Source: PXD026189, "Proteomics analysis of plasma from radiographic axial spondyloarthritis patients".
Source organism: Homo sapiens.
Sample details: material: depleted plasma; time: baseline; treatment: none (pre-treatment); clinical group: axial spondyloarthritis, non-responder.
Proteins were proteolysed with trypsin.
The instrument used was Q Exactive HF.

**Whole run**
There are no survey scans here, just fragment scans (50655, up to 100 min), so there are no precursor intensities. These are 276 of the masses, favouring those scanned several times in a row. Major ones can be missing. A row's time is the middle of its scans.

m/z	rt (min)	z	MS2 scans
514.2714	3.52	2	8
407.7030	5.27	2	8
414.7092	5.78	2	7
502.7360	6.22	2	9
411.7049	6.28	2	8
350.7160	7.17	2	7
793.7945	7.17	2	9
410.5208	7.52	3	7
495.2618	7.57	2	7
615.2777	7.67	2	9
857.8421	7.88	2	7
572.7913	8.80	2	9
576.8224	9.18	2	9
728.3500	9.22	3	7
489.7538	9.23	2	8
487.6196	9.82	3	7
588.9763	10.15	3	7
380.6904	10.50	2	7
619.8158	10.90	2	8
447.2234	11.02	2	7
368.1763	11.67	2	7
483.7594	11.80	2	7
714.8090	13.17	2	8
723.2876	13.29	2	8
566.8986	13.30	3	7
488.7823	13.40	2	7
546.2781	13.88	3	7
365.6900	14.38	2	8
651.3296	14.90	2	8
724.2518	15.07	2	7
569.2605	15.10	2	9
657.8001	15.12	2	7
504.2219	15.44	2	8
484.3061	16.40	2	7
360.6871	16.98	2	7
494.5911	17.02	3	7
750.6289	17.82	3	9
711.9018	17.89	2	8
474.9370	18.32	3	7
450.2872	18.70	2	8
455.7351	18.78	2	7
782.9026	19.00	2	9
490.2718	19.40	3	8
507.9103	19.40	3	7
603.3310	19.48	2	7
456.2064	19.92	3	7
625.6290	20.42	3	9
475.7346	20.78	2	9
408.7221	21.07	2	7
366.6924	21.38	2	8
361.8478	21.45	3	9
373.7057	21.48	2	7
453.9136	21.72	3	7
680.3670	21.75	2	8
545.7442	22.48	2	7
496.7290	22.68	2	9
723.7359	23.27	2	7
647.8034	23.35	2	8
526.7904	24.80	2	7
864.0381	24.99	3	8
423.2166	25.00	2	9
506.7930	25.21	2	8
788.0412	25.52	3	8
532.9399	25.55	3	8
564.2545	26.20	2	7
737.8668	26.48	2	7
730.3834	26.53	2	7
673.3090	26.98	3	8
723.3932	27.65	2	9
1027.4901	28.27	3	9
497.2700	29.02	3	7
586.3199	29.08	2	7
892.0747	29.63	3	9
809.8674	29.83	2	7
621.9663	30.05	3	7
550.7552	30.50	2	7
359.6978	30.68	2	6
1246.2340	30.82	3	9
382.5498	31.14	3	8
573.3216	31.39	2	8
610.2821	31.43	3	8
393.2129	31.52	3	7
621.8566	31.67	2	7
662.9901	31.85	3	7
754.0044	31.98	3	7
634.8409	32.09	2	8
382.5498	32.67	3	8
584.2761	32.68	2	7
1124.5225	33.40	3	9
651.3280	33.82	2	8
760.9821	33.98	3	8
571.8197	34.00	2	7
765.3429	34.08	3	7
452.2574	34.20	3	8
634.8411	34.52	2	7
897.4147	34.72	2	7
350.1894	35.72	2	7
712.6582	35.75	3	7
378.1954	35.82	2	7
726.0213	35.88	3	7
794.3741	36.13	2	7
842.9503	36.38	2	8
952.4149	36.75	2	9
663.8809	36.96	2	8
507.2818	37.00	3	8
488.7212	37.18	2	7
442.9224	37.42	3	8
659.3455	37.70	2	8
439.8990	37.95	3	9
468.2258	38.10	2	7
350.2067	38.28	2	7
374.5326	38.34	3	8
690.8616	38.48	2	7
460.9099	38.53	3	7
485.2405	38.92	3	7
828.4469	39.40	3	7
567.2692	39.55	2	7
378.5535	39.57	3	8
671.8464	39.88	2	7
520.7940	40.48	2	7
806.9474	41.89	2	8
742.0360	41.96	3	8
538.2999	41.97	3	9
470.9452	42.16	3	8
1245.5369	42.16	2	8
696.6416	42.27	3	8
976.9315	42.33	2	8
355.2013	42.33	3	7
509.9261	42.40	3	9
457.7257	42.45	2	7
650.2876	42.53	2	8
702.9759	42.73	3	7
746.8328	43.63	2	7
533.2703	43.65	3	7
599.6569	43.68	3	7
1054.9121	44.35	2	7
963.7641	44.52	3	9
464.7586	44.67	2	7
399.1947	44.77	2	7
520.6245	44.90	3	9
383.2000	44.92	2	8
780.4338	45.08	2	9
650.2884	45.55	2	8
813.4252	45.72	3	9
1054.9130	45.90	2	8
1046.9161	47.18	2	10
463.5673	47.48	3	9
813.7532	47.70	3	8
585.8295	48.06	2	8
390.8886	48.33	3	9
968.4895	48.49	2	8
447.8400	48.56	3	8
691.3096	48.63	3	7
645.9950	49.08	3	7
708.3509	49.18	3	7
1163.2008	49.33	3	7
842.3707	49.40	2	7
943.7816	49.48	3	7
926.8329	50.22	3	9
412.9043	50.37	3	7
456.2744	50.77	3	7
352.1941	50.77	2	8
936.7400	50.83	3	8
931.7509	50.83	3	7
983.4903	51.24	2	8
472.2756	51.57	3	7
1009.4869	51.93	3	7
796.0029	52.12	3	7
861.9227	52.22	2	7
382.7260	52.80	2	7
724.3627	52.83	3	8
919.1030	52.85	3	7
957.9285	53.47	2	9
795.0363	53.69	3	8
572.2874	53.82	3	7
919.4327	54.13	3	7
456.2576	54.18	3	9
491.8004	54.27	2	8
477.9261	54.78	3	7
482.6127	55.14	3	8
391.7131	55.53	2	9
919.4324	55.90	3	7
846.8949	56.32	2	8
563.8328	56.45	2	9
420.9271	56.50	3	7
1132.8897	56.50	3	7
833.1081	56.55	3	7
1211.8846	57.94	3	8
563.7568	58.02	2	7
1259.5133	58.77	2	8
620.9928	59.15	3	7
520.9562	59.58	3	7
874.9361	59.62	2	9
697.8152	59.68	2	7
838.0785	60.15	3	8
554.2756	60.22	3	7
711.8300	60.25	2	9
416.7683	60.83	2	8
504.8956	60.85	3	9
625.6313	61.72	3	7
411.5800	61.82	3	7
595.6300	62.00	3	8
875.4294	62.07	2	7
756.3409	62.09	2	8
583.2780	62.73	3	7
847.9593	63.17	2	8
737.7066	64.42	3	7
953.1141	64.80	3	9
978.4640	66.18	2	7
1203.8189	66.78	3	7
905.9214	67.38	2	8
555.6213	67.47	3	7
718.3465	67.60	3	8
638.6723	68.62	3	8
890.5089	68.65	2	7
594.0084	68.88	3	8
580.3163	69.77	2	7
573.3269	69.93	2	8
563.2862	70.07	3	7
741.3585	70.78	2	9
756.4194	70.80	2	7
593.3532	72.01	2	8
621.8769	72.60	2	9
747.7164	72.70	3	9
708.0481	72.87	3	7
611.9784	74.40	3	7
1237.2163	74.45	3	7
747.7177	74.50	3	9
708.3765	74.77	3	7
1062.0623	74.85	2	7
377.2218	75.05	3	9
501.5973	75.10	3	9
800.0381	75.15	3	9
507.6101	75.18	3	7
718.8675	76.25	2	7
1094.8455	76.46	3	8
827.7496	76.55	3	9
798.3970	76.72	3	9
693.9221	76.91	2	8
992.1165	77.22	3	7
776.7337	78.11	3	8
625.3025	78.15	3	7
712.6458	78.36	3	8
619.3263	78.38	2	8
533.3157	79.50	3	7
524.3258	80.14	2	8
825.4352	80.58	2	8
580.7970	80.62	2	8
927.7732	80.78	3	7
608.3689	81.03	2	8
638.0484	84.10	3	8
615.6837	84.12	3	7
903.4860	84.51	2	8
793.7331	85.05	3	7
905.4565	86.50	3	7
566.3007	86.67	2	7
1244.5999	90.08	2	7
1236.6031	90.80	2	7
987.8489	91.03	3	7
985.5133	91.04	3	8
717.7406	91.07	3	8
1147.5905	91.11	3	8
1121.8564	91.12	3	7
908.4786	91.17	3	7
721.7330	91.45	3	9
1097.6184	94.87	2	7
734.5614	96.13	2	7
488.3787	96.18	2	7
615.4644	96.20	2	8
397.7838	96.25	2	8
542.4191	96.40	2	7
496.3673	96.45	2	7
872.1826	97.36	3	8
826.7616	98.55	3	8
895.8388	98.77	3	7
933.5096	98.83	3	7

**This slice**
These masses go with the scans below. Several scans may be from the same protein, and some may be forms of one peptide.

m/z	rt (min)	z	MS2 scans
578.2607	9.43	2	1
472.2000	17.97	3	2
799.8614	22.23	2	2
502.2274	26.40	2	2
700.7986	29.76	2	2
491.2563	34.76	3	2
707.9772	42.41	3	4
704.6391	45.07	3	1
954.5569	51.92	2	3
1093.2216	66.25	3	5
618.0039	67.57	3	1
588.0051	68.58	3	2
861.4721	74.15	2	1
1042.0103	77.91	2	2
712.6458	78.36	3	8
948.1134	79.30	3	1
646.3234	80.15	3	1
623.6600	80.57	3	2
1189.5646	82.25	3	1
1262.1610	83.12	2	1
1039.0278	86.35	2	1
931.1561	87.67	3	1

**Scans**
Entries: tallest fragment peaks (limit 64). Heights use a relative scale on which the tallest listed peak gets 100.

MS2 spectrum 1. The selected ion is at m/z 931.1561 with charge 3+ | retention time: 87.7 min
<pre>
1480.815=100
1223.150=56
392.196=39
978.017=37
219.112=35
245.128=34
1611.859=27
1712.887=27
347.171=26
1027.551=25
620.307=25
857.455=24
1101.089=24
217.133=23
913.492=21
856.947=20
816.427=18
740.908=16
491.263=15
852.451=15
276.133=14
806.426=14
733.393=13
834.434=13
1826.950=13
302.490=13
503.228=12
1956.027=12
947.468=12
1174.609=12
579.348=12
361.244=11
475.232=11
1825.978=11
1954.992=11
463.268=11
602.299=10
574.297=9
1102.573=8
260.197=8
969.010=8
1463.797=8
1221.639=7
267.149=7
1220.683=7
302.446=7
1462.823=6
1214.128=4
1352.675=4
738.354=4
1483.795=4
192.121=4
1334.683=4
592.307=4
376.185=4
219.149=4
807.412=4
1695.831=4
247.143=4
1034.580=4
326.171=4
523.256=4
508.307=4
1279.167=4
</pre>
First choice: AFQPFFVELTMPYSVIRGEAFTLK
Certainty: very high, 99%
Ion assignments: 217.133 = internal-PF-CO, 219.112 = b_2, 219.149 = internal-FV-CO, 245.128 = internal-PF, 247.143 = internal-FV, 260.197 = y_2, 276.133 = internal-FQ, 347.171 = b_3, 361.244 = y_3, 376.185 = internal-FVE, 392.196 = internal-PFF, 491.263 = internal-PFFV, 508.307 = y_4, 523.256 = internal-FFVE, 579.348 = y_5, 620.307 = internal-PFFVE, 733.393 = internal-PFFVEL, 738.354 = b_6, 740.908 = y_13++, 806.426 = y_14++, 856.947 = y_15++, 857.455 = y_15++ isotope, 913.492 = y_16++, 969.010 = y_17-H2O++, 978.017 = y_17++, 1027.551 = y_18++, 1034.580 = y_9, 1101.089 = y_19++, 1174.609 = y_20++, 1214.128 = y_21-H2O++, 1220.683 = y_11, 1223.150 = y_21++, 1462.823 = y_13-H2O, 1463.797 = y_13-NH3, 1480.815 = y_13, 1611.859 = y_14, 1712.887 = y_15, 1825.978 = y_16, 1954.992 = y_17

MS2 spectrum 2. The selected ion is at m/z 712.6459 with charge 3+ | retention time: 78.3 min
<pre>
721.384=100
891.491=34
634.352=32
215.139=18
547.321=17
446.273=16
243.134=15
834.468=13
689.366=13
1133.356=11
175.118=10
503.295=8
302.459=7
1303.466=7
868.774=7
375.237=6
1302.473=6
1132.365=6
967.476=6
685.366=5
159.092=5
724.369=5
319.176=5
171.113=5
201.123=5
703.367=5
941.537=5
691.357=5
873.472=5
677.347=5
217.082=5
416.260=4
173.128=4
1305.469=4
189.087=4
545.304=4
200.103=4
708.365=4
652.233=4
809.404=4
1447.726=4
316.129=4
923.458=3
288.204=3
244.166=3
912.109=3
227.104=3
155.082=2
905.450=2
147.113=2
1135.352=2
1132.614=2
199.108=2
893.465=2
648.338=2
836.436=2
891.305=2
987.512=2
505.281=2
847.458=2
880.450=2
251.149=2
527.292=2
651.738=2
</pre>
First choice: AGAFC(+57.02)LSEDAGLGISSTASLR and an iron(III) ion in place of three protons (+52.911 Da), position not fixed by the fragments
Certainty: high, 90%
Ion assignments: 171.113 = internal-GL, 173.128 = internal-LS-CO, 175.118 = y_1, 189.087 = internal-ST, 200.103 = b_3, 201.123 = internal-LS, 288.204 = y_2, 375.237 = y_3, 446.273 = y_4, 547.321 = y_5, 634.352 = y_6, 721.384 = y_7, 834.468 = y_8, 873.472 = y_9-H2O, 891.491 = y_9, 1132.365 = b_11, 1302.473 = b_13, 1303.466 = b_13 isotope

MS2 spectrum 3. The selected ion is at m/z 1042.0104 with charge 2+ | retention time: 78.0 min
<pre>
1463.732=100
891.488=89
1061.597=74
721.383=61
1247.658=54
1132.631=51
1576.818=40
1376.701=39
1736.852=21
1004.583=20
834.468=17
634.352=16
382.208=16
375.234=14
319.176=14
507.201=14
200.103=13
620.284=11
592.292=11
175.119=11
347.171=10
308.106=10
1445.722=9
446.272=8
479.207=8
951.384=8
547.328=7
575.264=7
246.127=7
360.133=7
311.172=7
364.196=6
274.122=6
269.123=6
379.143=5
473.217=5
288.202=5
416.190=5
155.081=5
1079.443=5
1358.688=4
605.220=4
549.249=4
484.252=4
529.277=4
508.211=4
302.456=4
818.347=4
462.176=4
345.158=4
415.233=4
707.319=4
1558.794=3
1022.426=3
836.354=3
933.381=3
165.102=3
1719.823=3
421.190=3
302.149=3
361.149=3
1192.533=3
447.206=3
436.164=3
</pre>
Relative to scan 2, the neutral mass is about 52.91 Da lighter. Shared peaks include that scan's y_1, y_2, y_3, y_4, y_6, y_7, y_8 and y_9. Shifted by that mass: that scan's b_11 to 1079.443.
First choice: AGAFC(+57.02)LSEDAGLGISSTASLR
Certainty: very high, 99%
Ion assignments: 175.119 = y_1, 200.103 = b_3, 246.127 = internal-C(+57.02)L-CO, 274.122 = internal-C(+57.02)L, 288.202 = y_2, 308.106 = internal-FC(+57.02), 319.176 = a_4, 347.171 = b_4, 375.234 = y_3, 379.143 = internal-AFC(+57.02), 421.190 = internal-FC(+57.02)L, 436.164 = internal-GAFC(+57.02), 446.272 = y_4, 479.207 = a_5, 507.201 = b_5, 592.292 = a_6, 620.284 = b_6, 634.352 = y_6, 707.319 = b_7, 721.383 = y_7, 818.347 = b_8-H2O, 834.468 = y_8, 836.354 = b_8, 891.488 = y_9, 933.381 = b_9-H2O, 951.384 = b_9, 1022.426 = b_10, 1061.597 = y_11, 1079.443 = b_11, 1132.631 = y_12, 1192.533 = b_12, 1247.658 = y_13, 1358.688 = y_14-H2O, 1376.701 = y_14, 1445.722 = y_15-H2O, 1463.732 = y_15, 1558.794 = y_16-H2O, 1576.818 = y_16, 1719.823 = y_17-NH3, 1736.852 = y_17

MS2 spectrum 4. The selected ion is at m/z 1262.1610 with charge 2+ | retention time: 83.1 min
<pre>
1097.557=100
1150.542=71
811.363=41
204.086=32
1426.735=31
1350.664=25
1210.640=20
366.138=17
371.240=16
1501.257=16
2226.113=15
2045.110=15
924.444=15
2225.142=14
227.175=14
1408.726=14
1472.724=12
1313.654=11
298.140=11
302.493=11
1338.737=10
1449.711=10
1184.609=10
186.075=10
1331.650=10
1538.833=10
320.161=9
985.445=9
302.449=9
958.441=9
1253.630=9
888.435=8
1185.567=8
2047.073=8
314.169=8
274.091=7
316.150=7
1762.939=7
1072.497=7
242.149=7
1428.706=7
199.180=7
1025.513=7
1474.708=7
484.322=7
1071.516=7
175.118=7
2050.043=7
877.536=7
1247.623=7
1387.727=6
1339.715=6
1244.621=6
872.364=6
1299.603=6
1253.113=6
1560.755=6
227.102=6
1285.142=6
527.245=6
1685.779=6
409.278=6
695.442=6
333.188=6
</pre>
First choice: PSGGEVSEELSLKLPPNVVEESAR
Certainty: high, 90%
Ion assignments: 175.118 = y_1, 298.140 = internal-EVS-H2O, 316.150 = internal-EVS, 333.188 = y_3, 527.245 = b_6, 872.364 = b_9, 985.445 = b_10, 1097.557 = y_10, 1185.567 = b_12, 1210.640 = y_11, 1253.630 = precursor-NH3++, 1313.654 = b_13, 1338.737 = y_12, 1408.726 = b_14-H2O, 1426.735 = b_14, 1538.833 = y_14, 2225.142 = y_20

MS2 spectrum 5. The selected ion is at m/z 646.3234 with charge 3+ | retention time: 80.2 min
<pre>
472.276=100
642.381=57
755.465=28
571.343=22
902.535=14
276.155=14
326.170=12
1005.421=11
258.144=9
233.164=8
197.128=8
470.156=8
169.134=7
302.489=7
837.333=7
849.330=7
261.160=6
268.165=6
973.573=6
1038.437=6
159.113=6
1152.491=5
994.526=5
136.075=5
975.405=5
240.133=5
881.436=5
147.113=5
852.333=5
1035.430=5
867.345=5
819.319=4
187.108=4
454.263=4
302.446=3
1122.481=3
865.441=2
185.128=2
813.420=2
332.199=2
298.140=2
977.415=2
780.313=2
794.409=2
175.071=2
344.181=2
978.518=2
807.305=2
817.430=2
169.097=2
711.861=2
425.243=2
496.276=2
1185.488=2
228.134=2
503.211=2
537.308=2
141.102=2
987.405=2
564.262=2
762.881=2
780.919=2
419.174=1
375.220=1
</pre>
First choice: VSVQLEASPAFLAVPVEK, carrying an iron(III) ion in place of three protons (+52.911 Da) at an undetermined site
Certainty: high, 90%
Ion assignments: 147.113 = y_1, 159.113 = a_2, 169.097 = b_2-H2O, 169.134 = internal-VP-CO, 185.128 = internal-LA, 187.108 = b_2, 197.128 = internal-VP, 228.134 = internal-VQ, 233.164 = internal-FL-CO, 258.144 = y_2-H2O, 261.160 = internal-FL, 268.165 = b_3-H2O, 276.155 = y_2, 326.170 = internal-PVE, 332.199 = internal-AFL, 375.220 = y_3, 454.263 = y_4-H2O, 472.276 = y_4, 571.343 = y_5, 642.381 = y_6, 755.465 = y_7, 780.313 = b_7, 849.330 = b_8-H2O, 867.345 = b_8, 902.535 = y_8, 973.573 = y_9, 1035.430 = b_10

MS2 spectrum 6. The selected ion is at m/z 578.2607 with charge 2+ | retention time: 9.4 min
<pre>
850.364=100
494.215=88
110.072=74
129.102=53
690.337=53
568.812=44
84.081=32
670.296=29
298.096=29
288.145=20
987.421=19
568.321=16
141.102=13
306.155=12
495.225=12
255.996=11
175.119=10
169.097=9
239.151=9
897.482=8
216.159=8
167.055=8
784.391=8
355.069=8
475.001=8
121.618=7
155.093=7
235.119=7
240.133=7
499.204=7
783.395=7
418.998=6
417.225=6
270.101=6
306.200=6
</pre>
First choice: APHC(+57.02)IC(+57.02)ANGR
Certainty: very high, 99%
Ion assignments: 110.072 = H immonium, 141.102 = a_2, 169.097 = b_2, 175.119 = y_1, 235.119 = internal-PH, 270.101 = internal-HC(+57.02)-CO, 288.145 = b_3-H2O, 298.096 = internal-HC(+57.02), 306.155 = b_3, 417.225 = y_4, 494.215 = y_8++, 690.337 = y_6, 850.364 = y_7, 987.421 = y_8

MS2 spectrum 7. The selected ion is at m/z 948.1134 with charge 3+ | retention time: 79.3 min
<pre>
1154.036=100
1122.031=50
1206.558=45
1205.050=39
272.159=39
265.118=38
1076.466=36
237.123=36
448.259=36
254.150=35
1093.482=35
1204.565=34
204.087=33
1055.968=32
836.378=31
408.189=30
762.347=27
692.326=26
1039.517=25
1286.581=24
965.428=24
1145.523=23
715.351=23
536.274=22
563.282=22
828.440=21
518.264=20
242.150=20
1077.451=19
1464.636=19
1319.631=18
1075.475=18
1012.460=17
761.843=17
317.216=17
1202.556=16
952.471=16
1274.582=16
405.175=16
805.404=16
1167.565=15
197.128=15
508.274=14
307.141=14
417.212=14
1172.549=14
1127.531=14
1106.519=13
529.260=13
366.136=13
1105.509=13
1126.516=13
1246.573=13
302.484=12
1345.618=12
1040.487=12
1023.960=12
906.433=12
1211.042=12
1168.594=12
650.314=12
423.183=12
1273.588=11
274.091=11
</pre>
First choice: GITYTPVSSTNEKDM(+15.99)YSFLEDMGLK
Certainty: very high, 99%
Ion assignments: 254.150 = b_3-H2O, 272.159 = b_3, 317.216 = y_3, 417.212 = b_4-H2O, 448.259 = y_4, 508.274 = a_5, 518.264 = b_5-H2O, 536.274 = b_5, 563.282 = y_5, 692.326 = y_6, 805.404 = y_7, 952.471 = y_8, 1012.460 = y_17++, 1039.517 = y_9, 1055.968 = y_18++, 1105.509 = y_19++, 1122.031 = y_20-CH4SO++, 1145.523 = y_20-NH3++, 1154.036 = y_20++, 1172.549 = y_21-CH4SO++, 1202.556 = y_10, 1204.565 = y_21++, 1464.636 = y_12

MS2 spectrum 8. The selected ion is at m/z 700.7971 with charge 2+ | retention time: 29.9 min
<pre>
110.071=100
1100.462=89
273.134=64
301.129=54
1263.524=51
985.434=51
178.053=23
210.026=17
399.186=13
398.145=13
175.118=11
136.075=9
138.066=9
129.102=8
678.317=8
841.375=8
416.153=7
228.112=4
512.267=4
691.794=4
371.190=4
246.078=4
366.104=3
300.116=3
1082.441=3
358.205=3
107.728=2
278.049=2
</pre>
First choice: HYDGSYS(-18.01)TFGER
Certainty: very low, 35%
Lower-ranked matches: HYDGSYSTFGE(-18.01)R, very low, 30%; HYDGSYST(-18.01)FGER, very low, 25%; something unlisted, very low, 10%
These differ only in where the modification sits.
Ion assignments for the first candidate: 110.071 = H immonium, 136.075 = Y immonium, 175.118 = y_1, 273.134 = a_2, 301.129 = b_2, 398.145 = b_3-H2O, 416.153 = b_3, 678.317 = y_6, 691.794 = precursor-H2O++, 841.375 = y_7, 985.434 = y_9, 1082.441 = y_10-H2O, 1100.462 = y_10, 1263.524 = y_11

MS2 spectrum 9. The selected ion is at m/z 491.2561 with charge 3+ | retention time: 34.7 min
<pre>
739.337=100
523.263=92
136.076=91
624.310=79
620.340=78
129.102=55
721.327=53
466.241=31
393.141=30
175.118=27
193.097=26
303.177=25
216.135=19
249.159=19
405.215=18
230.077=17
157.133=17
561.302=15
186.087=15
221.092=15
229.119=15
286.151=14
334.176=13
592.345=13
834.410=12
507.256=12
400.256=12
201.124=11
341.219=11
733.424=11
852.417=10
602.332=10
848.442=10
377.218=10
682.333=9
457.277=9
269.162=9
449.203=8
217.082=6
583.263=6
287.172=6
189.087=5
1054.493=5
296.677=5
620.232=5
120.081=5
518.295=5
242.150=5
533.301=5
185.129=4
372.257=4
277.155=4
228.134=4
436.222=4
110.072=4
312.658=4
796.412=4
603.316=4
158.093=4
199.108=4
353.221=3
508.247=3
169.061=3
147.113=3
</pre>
First choice: SKAIGYLN(+0.98)TGYQR
Certainty: very high, 99%
Ion assignments: 136.076 = Y immonium, 157.133 = internal-AI-CO, 158.093 = y_1-NH3, 175.118 = y_1, 185.129 = internal-AI, 189.087 = internal-N(+0.98)T-CO, 193.097 = internal-GY-CO, 199.108 = b_2-NH3, 201.124 = internal-LN(+0.98)-CO, 216.135 = b_2, 217.082 = internal-N(+0.98)T, 221.092 = internal-GY, 229.119 = internal-LN(+0.98), 242.150 = internal-AIG, 249.159 = internal-YL-CO, 269.162 = b_3-H2O, 277.155 = internal-YL, 286.151 = y_2-NH3, 287.172 = b_3, 303.177 = y_2, 312.658 = y_5++, 334.176 = internal-IGY, 400.256 = b_4, 405.215 = internal-AIGY, 449.203 = internal-GYLN(+0.98), 457.277 = b_5, 466.241 = y_3, 508.247 = y_8++, 523.263 = y_4, 592.345 = a_6, 602.332 = b_6-H2O, 603.316 = b_6-NH3, 620.340 = b_6, 624.310 = y_5, 721.327 = y_6-H2O, 733.424 = b_7, 739.337 = y_6, 834.410 = y_7-H2O, 848.442 = b_8, 852.417 = y_7, 1054.493 = y_9-H2O

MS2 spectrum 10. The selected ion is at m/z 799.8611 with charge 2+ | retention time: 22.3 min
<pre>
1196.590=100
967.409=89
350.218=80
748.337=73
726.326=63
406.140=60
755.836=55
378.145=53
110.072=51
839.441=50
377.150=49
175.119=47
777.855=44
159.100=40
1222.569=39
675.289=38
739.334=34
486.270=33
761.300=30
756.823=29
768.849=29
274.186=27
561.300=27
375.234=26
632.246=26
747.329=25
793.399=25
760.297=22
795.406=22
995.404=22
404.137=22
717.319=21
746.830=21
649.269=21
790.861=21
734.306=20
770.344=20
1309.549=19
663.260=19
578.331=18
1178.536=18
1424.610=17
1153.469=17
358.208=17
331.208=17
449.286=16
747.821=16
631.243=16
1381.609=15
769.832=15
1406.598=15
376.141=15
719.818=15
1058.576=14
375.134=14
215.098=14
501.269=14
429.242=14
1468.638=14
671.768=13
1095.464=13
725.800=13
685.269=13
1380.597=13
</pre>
First choice: LVHVEEPHTETVR with an iron(III) ion in place of three protons (+52.911 Da) (unlocalised)
Certainty: high, 90%
Ion assignments: 110.072 = H immonium, 175.119 = y_1, 274.186 = y_2, 350.218 = b_3, 358.208 = y_3-NH3, 375.234 = y_3, 449.286 = b_4, 486.270 = y_4-H2O, 578.331 = b_5, 663.260 = b_11++, 685.269 = y_11-NH3++, 734.306 = y_12-H2O++, 760.297 = b_6, 790.861 = precursor-H2O++, 839.441 = y_7, 1095.464 = b_9, 1406.598 = b_12-H2O, 1424.610 = b_12

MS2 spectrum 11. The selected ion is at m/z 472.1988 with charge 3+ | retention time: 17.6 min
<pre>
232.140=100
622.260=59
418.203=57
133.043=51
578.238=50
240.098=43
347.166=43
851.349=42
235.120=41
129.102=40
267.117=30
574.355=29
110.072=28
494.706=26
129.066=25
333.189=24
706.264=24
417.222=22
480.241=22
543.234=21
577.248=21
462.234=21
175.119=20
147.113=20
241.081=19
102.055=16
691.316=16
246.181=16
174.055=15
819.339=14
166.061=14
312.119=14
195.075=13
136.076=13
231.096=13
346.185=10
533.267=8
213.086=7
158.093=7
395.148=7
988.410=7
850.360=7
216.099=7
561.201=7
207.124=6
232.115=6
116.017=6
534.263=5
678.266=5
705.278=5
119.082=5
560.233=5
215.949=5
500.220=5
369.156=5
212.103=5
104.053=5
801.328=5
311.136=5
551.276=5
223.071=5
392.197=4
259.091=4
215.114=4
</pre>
First choice: EQ(+0.98)APHC(+57.02)IC(+57.02)AN(+0.98)GR
Certainty: high, 95%
Ion assignments: 102.055 = a_1, 110.072 = H immonium, 133.043 = C(cam) immonium, 158.093 = y_1-NH3, 175.119 = y_1, 207.124 = internal-PH-CO, 215.114 = y_2-NH3, 231.096 = a_2, 232.140 = y_2, 235.120 = internal-PH, 241.081 = b_2-H2O, 259.091 = b_2, 312.119 = b_3-H2O, 347.166 = y_3, 395.148 = internal-PHC(+57.02), 418.203 = y_4, 494.706 = y_8++, 543.234 = y_9++, 561.201 = y_5-NH3, 578.238 = y_5, 691.316 = y_6, 706.264 = b_6-H2O, 819.339 = b_7-H2O, 851.349 = y_7, 988.410 = y_8

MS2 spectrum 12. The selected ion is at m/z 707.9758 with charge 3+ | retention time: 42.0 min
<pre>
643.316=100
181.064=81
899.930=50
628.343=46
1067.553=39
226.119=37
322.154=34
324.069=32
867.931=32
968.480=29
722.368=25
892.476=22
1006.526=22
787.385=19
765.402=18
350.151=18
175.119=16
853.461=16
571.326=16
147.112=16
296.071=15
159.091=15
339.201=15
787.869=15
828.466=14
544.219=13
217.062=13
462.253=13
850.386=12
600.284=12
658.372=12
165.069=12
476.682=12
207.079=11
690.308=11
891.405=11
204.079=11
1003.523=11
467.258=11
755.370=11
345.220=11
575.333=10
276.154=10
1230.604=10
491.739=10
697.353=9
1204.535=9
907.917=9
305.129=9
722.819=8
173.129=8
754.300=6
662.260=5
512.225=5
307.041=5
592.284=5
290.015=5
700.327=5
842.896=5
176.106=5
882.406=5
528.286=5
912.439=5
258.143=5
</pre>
First choice: M(+31.99)C(+57.02)PQLQQYEM(+15.99)HGPEGLR
Certainty: high, 90%
Ion assignments: 175.119 = y_1, 296.071 = a_2, 324.069 = b_2, 339.201 = internal-PQL, 345.220 = y_3, 571.326 = y_5, 628.343 = y_6, 662.260 = b_5, 765.402 = y_7, 787.385 = y_13++, 842.896 = y_14-NH3++, 867.931 = y_15-CH4SO++, 891.405 = y_15-NH3++, 899.930 = y_15++, 912.439 = y_8, 1204.535 = y_10

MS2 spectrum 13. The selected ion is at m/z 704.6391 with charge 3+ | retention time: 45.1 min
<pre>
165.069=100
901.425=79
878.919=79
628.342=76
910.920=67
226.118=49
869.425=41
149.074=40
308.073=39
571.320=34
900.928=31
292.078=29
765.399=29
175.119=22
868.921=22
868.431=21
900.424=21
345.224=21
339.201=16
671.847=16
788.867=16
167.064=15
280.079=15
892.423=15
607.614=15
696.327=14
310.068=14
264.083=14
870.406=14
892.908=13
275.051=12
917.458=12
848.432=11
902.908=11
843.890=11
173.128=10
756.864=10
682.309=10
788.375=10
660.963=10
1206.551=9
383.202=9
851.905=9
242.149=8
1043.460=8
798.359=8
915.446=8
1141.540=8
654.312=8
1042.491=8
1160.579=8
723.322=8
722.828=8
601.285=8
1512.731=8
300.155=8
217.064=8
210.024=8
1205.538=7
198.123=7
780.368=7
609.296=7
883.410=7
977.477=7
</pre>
First choice: MC(+57.02)PQLQQYEM(+15.99)HGPEGLR + a sodium ion in place of a proton (+21.982 Da) (site open)
Certainty: low, 40%
Lower-ranked matches: something unlisted, low, 60%
Ion assignments: 175.119 = y_1, 264.083 = a_2, 292.078 = b_2, 300.155 = internal-EGL, 339.201 = internal-PQL, 345.224 = y_3, 383.202 = y_7++, 571.320 = y_5, 607.614 = y_15+++, 628.342 = y_6, 660.963 = y_16+++, 765.399 = y_7, 798.359 = y_13++, 848.432 = y_8-CH4SO, 878.919 = y_15-CH4SO++, 910.920 = y_15++

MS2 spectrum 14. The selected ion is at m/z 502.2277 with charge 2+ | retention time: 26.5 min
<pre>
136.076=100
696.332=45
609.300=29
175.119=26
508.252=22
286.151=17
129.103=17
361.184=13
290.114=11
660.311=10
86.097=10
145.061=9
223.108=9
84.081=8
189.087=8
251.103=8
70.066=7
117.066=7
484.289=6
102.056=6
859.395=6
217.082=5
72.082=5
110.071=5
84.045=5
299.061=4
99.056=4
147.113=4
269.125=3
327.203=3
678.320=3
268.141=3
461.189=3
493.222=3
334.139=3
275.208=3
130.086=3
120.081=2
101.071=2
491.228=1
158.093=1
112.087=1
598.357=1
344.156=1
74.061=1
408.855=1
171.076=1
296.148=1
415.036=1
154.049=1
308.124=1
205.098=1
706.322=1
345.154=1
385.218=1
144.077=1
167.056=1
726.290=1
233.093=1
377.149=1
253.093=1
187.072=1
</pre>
First choice: GSYSTFGER
Certainty: very high, 99%
Ion assignments: 74.061 = T immonium, 84.045 = E-H2O immonium, 102.056 = E immonium, 112.087 = R-NH3 immonium, 117.066 = a_2, 120.081 = F immonium, 136.076 = Y immonium, 145.061 = b_2, 158.093 = y_1-NH3, 171.076 = internal-ST-H2O, 175.119 = y_1, 187.072 = internal-GE, 189.087 = internal-ST, 205.098 = internal-FG, 223.108 = internal-SY-CO, 233.093 = internal-SY-H2O, 251.103 = internal-SY, 286.151 = y_2-H2O, 290.114 = b_3-H2O, 296.148 = y_5-H2O++, 308.124 = b_3, 334.139 = internal-FGE, 344.156 = y_3-NH3, 361.184 = y_3, 377.149 = b_4-H2O, 491.228 = y_4-NH3, 493.222 = precursor-H2O++, 508.252 = y_4, 609.300 = y_5, 678.320 = y_6-H2O, 696.332 = y_6, 859.395 = y_7

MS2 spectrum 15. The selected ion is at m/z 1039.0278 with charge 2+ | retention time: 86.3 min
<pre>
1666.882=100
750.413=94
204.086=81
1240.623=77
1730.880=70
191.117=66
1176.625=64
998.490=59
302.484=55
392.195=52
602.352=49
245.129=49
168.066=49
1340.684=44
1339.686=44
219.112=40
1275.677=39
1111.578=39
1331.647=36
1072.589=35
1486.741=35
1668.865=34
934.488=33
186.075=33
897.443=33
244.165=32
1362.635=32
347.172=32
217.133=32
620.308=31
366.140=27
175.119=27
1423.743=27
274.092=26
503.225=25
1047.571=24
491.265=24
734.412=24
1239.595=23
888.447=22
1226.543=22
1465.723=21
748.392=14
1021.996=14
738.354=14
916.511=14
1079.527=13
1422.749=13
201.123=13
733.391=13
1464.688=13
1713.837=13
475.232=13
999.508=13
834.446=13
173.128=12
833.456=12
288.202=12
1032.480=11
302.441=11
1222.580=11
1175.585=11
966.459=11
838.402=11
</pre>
Against scan 1, the neutral mass is about 714.41 Da lighter. Recurring here: that scan's b_2, b_3 and b_6. Shifted by that mass: scan 1's y_14 to 897.443 (y_7 here), y_15 to 998.490 (y_8 here), y_16 to 1111.578 (y_9 here).
First choice: AFQPFFVELTM(+15.99)P(+15.99)YSVIR
Certainty: moderate, 70%
Lower-ranked matches: something unlisted, very low, 30%
Ion assignments: 175.119 = y_1, 191.117 = a_2, 219.112 = b_2, 288.202 = y_2, 347.172 = b_3, 392.195 = internal-PFF, 491.265 = internal-PFFV, 620.308 = internal-PFFVE, 733.391 = y_6-NH3, 738.354 = b_6, 750.413 = y_6, 897.443 = y_7, 966.459 = b_8, 998.490 = y_8, 1111.578 = y_9, 1176.625 = y_10-CH4SO, 1240.623 = y_10, 1339.686 = y_11, 1340.684 = y_11 isotope, 1422.749 = y_12-CH4SO, 1486.741 = y_12, 1666.882 = y_14-CH4SO, 1713.837 = y_14-NH3, 1730.880 = y_14

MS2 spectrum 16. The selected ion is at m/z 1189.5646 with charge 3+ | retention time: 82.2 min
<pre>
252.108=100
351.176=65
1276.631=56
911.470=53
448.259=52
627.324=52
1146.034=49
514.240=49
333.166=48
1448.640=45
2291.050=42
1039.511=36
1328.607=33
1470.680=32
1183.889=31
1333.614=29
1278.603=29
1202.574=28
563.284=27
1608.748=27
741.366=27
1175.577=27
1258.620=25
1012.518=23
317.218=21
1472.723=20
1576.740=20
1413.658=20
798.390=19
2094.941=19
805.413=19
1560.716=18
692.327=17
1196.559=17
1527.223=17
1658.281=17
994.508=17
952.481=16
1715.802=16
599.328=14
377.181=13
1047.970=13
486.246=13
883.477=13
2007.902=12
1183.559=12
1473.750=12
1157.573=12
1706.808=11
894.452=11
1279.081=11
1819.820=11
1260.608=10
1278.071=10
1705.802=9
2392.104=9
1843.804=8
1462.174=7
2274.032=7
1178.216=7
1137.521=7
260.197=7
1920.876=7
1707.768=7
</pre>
Compared with scan 7, this peptide measures about 724.35 Da heavier. The peaks in common include that scan's y_3, y_4, y_5, y_6, y_7, y_8, y_9 and y_10.
First choice: HNVYINGITYTPVSSTNEKDMYSFLEDMGLK
Certainty: very high, 99%
Ion assignments: 252.108 = b_2, 260.197 = y_2, 317.218 = y_3, 333.166 = b_3-H2O, 351.176 = b_3, 377.181 = internal-NVY, 448.259 = y_4, 486.246 = a_4, 514.240 = b_4, 563.284 = y_5, 599.328 = a_5, 627.324 = b_5, 692.327 = y_6, 741.366 = b_6, 798.390 = b_7, 805.413 = y_7, 883.477 = a_8, 894.452 = b_8-NH3, 911.470 = b_8, 952.481 = y_8, 994.508 = b_9-H2O, 1012.518 = b_9, 1039.511 = y_9, 1047.970 = y_18++, 1137.521 = y_20-NH3++, 1146.034 = y_20++, 1157.573 = b_10-H2O, 1175.577 = b_10, 1183.559 = precursor-H2O+++, 1183.889 = precursor-NH3+++, 1196.559 = y_21++, 1202.574 = y_10, 1258.620 = b_11-H2O, 1276.631 = b_11, 1328.607 = y_23++, 1333.614 = y_11, 1413.658 = y_25++, 1448.640 = y_12, 1462.174 = y_26-NH3++, 1470.680 = y_26++, 1527.223 = y_27++, 1576.740 = y_13, 1608.748 = y_28++, 1658.281 = y_29++, 1706.808 = y_30-NH3++, 1819.820 = y_15, 1920.876 = y_16, 2007.902 = y_17, 2094.941 = y_18, 2274.032 = y_20-NH3, 2291.050 = y_20, 2392.104 = y_21

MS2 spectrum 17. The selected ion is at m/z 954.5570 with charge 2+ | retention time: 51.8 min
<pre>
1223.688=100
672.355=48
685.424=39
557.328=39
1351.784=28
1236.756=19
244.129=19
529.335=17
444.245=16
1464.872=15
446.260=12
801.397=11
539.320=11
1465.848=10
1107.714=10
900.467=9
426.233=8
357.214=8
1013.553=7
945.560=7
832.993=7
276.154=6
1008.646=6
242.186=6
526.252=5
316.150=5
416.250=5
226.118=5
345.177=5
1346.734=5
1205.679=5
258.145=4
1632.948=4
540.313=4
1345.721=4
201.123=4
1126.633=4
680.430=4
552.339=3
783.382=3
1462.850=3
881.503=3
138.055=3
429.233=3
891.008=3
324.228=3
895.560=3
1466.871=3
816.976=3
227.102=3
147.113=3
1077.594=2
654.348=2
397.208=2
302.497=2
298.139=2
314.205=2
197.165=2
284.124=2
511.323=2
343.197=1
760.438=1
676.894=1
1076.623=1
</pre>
First choice: KDTVIKPLLVEPEGLEK
Certainty: very high, 99%
Ion assignments: 147.113 = y_1, 201.123 = internal-TV, 226.118 = b_2-H2O, 227.102 = b_2-NH3, 242.186 = internal-IK, 244.129 = b_2, 258.145 = y_2-H2O, 276.154 = y_2, 284.124 = internal-PEG, 298.139 = internal-DTV-H2O, 314.205 = internal-TVI, 316.150 = internal-DTV, 324.228 = internal-PLL, 345.177 = b_3, 397.208 = internal-PEGL, 416.250 = a_4, 426.233 = b_4-H2O, 429.233 = y_4-NH3, 444.245 = b_4, 446.260 = y_4, 526.252 = internal-PEGLE, 529.335 = a_5, 539.320 = b_5-H2O, 552.339 = internal-PLLVE, 557.328 = b_5, 654.348 = y_6-H2O, 672.355 = y_6, 685.424 = b_6, 760.438 = b_14++, 783.382 = y_7-H2O, 801.397 = y_7, 816.976 = b_15++, 832.993 = y_15++, 881.503 = b_16++, 895.560 = b_8, 900.467 = y_8, 1008.646 = b_9, 1013.553 = y_9, 1107.714 = b_10, 1126.633 = y_10, 1205.679 = y_11-H2O, 1223.688 = y_11, 1236.756 = b_11, 1351.784 = y_12, 1462.850 = b_13, 1464.872 = y_13, 1632.948 = b_15

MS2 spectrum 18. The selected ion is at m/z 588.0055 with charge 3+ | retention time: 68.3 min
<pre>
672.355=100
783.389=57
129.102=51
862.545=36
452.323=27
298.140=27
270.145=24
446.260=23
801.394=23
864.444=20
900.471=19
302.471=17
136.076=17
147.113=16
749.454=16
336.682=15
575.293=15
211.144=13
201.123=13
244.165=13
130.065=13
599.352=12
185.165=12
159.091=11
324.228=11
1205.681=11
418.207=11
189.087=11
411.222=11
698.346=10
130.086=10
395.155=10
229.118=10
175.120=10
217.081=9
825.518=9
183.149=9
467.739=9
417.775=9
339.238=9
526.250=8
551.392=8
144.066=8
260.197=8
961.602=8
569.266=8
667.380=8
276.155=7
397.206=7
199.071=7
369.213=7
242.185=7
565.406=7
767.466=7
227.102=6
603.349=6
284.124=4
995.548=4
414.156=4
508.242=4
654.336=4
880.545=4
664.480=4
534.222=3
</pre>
First choice: not identified

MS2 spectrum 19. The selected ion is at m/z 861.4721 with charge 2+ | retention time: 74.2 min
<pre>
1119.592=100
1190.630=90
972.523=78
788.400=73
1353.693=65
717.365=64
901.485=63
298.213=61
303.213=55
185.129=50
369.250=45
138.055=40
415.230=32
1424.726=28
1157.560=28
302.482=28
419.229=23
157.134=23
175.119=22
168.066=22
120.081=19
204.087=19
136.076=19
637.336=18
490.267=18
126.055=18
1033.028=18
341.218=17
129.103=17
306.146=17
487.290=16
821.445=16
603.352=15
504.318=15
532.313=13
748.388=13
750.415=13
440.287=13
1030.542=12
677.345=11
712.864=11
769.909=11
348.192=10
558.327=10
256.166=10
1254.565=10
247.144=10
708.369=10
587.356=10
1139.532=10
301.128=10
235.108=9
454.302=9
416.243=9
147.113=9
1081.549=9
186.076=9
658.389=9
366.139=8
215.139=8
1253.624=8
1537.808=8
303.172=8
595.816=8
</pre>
First choice: ALLAYAFALAGNQDKR
Certainty: very high, 99%
Ion assignments: 120.081 = F immonium, 136.076 = Y immonium, 157.134 = a_2, 175.119 = y_1, 185.129 = b_2, 235.108 = internal-AY, 256.166 = internal-ALA, 298.213 = b_3, 303.213 = y_2, 306.146 = internal-AYA, 348.192 = internal-LAY, 369.250 = b_4, 419.229 = internal-LAYA, 504.318 = a_5, 532.313 = b_5, 595.816 = y_11++, 603.352 = b_6, 677.345 = y_12++, 712.864 = y_13++, 717.365 = y_6, 750.415 = b_7, 788.400 = y_7, 901.485 = y_8, 972.523 = y_9, 1119.592 = y_10, 1190.630 = y_11, 1353.693 = y_12, 1424.726 = y_13, 1537.808 = y_14

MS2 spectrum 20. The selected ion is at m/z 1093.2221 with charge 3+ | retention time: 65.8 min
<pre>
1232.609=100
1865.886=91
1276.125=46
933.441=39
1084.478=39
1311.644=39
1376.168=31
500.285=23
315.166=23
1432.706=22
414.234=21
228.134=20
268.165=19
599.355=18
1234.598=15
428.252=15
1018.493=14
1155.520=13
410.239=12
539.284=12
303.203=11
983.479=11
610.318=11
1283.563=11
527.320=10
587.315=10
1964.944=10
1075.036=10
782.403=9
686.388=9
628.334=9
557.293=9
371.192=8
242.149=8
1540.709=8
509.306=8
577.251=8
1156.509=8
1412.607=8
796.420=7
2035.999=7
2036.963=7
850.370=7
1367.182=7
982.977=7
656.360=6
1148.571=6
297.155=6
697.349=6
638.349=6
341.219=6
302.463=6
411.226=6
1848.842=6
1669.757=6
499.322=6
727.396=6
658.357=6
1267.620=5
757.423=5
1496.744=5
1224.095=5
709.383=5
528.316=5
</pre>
First choice: VSVQLEASPAFLAVPVEKEQAPHC(+57.02)IC(+57.02)ANGR
Certainty: very high, 99%
Ion assignments: 228.134 = internal-VQ, 242.149 = internal-QL, 268.165 = b_3-H2O, 297.155 = internal-QAP, 315.166 = internal-SVQ, 341.219 = internal-VQL, 371.192 = internal-QLE, 414.234 = b_4, 428.252 = internal-SVQL, 499.322 = a_5, 500.285 = internal-PAFLA, 509.306 = b_5-H2O, 527.320 = b_5, 577.251 = y_5, 599.355 = internal-PAFLAV, 638.349 = b_6-H2O, 656.360 = b_6, 709.383 = b_7-H2O, 727.396 = b_7, 796.420 = b_8-H2O, 850.370 = y_7, 933.441 = y_16++, 982.977 = y_17++, 983.479 = y_17++ isotope, 1018.493 = y_18++, 1075.036 = y_19++, 1084.478 = y_9, 1148.571 = y_20++, 1155.520 = y_10, 1224.095 = y_22-NH3++, 1232.609 = y_22++, 1267.620 = y_23-NH3++, 1276.125 = y_23++, 1283.563 = y_11, 1311.644 = y_24++, 1367.182 = y_25-H2O++, 1376.168 = y_25++, 1412.607 = y_12, 1432.706 = y_26++, 1496.744 = y_27++, 1540.709 = y_13, 1669.757 = y_14, 1848.842 = y_16-NH3, 1865.886 = y_16, 1964.944 = y_17, 2035.999 = y_18

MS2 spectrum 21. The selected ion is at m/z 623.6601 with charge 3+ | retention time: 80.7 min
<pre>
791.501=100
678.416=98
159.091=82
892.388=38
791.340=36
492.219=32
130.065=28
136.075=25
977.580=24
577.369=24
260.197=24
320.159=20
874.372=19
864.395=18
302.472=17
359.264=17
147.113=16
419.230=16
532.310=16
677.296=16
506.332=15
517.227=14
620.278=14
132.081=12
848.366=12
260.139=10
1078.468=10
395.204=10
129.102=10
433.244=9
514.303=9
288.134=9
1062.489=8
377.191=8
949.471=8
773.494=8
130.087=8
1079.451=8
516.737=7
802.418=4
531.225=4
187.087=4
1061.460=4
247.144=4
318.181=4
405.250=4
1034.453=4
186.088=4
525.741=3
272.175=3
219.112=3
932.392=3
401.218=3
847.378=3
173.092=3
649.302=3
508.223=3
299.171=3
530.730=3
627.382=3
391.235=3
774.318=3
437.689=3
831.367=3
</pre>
First choice: YGRN(+0.98)QGNTWLTAFVLK
Certainty: high, 85%
Lower-ranked matches: YGRNQ(+0.98)GNTWLTAFVLK, very low, 10%
These differ only in where the modification sits.
Ion assignments for the first candidate: 129.102 = y_1-H2O, 130.087 = y_1-NH3, 136.075 = Y immonium, 147.113 = y_1, 159.091 = W immonium, 173.092 = internal-TA, 186.088 = internal-QG, 219.112 = internal-AF, 247.144 = internal-FV, 260.139 = internal-TW-CO, 260.197 = y_2, 288.134 = internal-TW, 318.181 = internal-AFV, 320.159 = internal-TAF, 359.264 = y_3, 377.191 = b_3, 401.218 = internal-TWL, 419.230 = internal-TAFV, 433.244 = internal-LTAF, 437.689 = b_8-H2O++, 492.219 = b_4, 506.332 = y_4, 530.730 = b_9-H2O++, 531.225 = b_9-NH3++, 577.369 = y_5, 620.278 = b_5, 649.302 = a_6, 677.296 = b_6, 678.416 = y_6, 773.494 = y_7-H2O, 774.318 = b_7-NH3, 791.340 = b_7, 791.501 = y_7, 864.395 = a_8, 874.372 = b_8-H2O, 892.388 = b_8, 977.580 = y_8, 1078.468 = b_9

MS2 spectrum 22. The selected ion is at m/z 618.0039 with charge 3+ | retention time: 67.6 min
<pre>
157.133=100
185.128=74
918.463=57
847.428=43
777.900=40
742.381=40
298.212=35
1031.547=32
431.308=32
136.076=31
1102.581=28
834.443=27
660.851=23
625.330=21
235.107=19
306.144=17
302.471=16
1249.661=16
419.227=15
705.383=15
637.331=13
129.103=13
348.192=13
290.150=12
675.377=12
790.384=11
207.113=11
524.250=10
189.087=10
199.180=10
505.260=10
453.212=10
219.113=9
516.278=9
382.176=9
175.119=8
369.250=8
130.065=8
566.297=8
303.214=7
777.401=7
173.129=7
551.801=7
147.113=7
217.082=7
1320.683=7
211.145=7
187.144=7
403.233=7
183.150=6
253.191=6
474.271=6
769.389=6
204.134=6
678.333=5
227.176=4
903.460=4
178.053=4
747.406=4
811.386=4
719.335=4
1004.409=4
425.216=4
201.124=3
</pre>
Relative to scan 19, this peptide measures about 130.06 Da heavier. The peaks in common include that scan's b_2, b_3 and b_4. Moved by the same mass: scan 19's y_6 to 847.428 (y_7 here), y_7 to 918.463 (y_8 here), y_8 to 1031.547 (y_9 here), y_9 to 1102.581 (y_10 here), y_10 to 1249.661 (y_11 here).
First choice: ALLAYAFALAGN(+0.98)Q(+0.98)DKRK
Certainty: very high, 98%
Ion assignments: 129.103 = y_1-H2O, 136.076 = Y immonium, 147.113 = y_1, 157.133 = a_2, 185.128 = b_2, 199.180 = internal-LL-CO, 207.113 = internal-AY-CO, 219.113 = internal-AF, 227.176 = internal-LL, 235.107 = internal-AY, 290.150 = internal-AFA, 298.212 = b_3, 303.214 = y_2, 306.144 = internal-AYA, 348.192 = internal-LAY, 369.250 = b_4, 382.176 = internal-YAF, 403.233 = internal-AFAL, 419.227 = internal-LAYA, 431.308 = y_3, 453.212 = internal-AYAF, 516.278 = y_9++, 551.801 = y_10++, 625.330 = y_11++, 660.851 = y_12++, 675.377 = y_5, 742.381 = y_13++, 769.389 = y_14-NH3++, 777.900 = y_14++, 834.443 = y_15++, 847.428 = y_7, 918.463 = y_8, 1031.547 = y_9, 1102.581 = y_10, 1249.661 = y_11, 1320.683 = y_12

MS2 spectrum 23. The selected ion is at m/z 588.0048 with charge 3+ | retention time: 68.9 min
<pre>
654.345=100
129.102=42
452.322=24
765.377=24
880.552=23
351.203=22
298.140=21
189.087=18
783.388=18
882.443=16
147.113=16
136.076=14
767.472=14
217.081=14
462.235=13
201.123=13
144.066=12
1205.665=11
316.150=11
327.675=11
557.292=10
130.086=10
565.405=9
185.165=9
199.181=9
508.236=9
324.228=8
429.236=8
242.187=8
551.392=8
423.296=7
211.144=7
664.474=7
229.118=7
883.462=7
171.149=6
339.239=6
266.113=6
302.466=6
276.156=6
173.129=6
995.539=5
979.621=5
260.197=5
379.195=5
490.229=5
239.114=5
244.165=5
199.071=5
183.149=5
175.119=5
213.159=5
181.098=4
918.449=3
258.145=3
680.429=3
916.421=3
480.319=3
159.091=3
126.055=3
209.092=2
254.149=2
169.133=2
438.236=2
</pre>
Relative to scan 17, the neutral mass is about 146.11 Da lighter. The peaks in common include scan 17's y_1 and y_2. Moved by the same mass: scan 17's y_12 to 1205.665 (y_11 here).
First choice: DTVIKPLLVEPE(-18.01)GLEK
Certainty: moderate, 80%
Lower-ranked matches: DTVIKPLLVEPEGLE(-18.01)K, very low, 5%; something unlisted, very low, 15%
These differ only in where the modification sits.
Ion assignments for the first candidate: 129.102 = y_1-H2O, 130.086 = y_1-NH3, 147.113 = y_1, 173.129 = internal-TV-CO, 181.098 = internal-PE(-18.01)-CO, 183.149 = internal-PL-CO, 185.165 = internal-VI-CO, 189.087 = a_2, 199.071 = b_2-H2O, 201.123 = internal-TV, 209.092 = internal-PE(-18.01), 211.144 = internal-PL, 213.159 = internal-VI, 217.081 = b_2, 229.118 = internal-VE, 242.187 = internal-IK, 258.145 = y_2-H2O, 266.113 = internal-PE(-18.01)G, 276.156 = y_2, 298.140 = b_3-H2O, 316.150 = b_3, 324.228 = internal-PLL, 327.675 = y_6++, 339.239 = internal-IKP, 379.195 = internal-PE(-18.01)GL, 423.296 = internal-PLLV, 429.236 = b_4, 452.322 = internal-IKPL, 508.236 = internal-PE(-18.01)GLE, 557.292 = y_5, 654.345 = y_6, 765.377 = y_7-H2O, 767.472 = b_7, 783.388 = y_7, 880.552 = b_8, 882.443 = y_8, 979.621 = b_9, 995.539 = y_9, 1205.665 = y_11

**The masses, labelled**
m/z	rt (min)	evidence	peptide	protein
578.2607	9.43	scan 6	APHC(+57.02)IC(+57.02)ANGR	A2M
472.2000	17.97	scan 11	EQ(+0.98)APHC(+57.02)IC(+57.02)AN(+0.98)GR	A2M
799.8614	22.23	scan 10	LVHVEEPHTETVR, carrying an iron(III) ion in place of three protons (+52.911 Da) at an undetermined site	A2M
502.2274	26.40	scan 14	GSYSTFGER	A2M (or a close relative)
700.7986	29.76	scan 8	HYDGSYS(-18.01)TFGER (site uncertain)	A2M
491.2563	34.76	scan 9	SKAIGYLN(+0.98)TGYQR	A2M
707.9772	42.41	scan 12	M(+31.99)C(+57.02)PQLQQYEM(+15.99)HGPEGLR	A2M
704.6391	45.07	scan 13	MC(+57.02)PQLQQYEM(+15.99)HGPEGLR and a sodium ion in place of a proton (+21.982 Da), position not fixed by the fragments (only a guess)	A2M, if the peptide is right
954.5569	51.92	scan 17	KDTVIKPLLVEPEGLEK	A2M
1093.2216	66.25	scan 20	VSVQLEASPAFLAVPVEKEQAPHC(+57.02)IC(+57.02)ANGR	A2M
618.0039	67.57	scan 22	ALLAYAFALAGN(+0.98)Q(+0.98)DKRK	A2M
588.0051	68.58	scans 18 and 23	DTVIKPLLVEPE(-18.01)GLEK (site uncertain)	A2M
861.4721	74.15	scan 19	ALLAYAFALAGNQDKR	A2M
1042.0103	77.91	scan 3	AGAFC(+57.02)LSEDAGLGISSTASLR	A2M (or a close relative)
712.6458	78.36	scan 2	AGAFC(+57.02)LSEDAGLGISSTASLR, carrying an iron(III) ion in place of three protons (+52.911 Da) at an undetermined site	A2M (or a close relative)
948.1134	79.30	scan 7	GITYTPVSSTNEKDM(+15.99)YSFLEDMGLK	A2M
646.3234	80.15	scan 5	VSVQLEASPAFLAVPVEK, carrying an iron(III) ion in place of three protons (+52.911 Da) at an undetermined site	A2M
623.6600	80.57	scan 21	YGRN(+0.98)QGNTWLTAFVLK (site uncertain)	A2M (or a close relative)
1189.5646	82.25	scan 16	HNVYINGITYTPVSSTNEKDMYSFLEDMGLK	A2M
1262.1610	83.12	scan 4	PSGGEVSEELSLKLPPNVVEESAR	A2M
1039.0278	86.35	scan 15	AFQPFFVELTM(+15.99)P(+15.99)YSVIR (uncertain)	A2M (or a close relative), if the peptide is right
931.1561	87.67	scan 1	AFQPFFVELTMPYSVIRGEAFTLK	A2M

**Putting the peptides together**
- Scans 1, 2, 3, 4, 5, 6, 7, 8, 9, 10, 11, 12, 14, 16, 17, 19, 20, 21, 22 and 23: 19 peptides of Alpha-2-macroglobulin (A2M, P01023). These scans cover residues 646-676, 688-704, 720-732, 767-811, 824-853, 896-912, 922-945, 1002-1014, 1020-1047 and 1148-1164 of its 1474 residues. 3 of the peptides could also come from a close relative. Scans 13 and 15 may belong here too.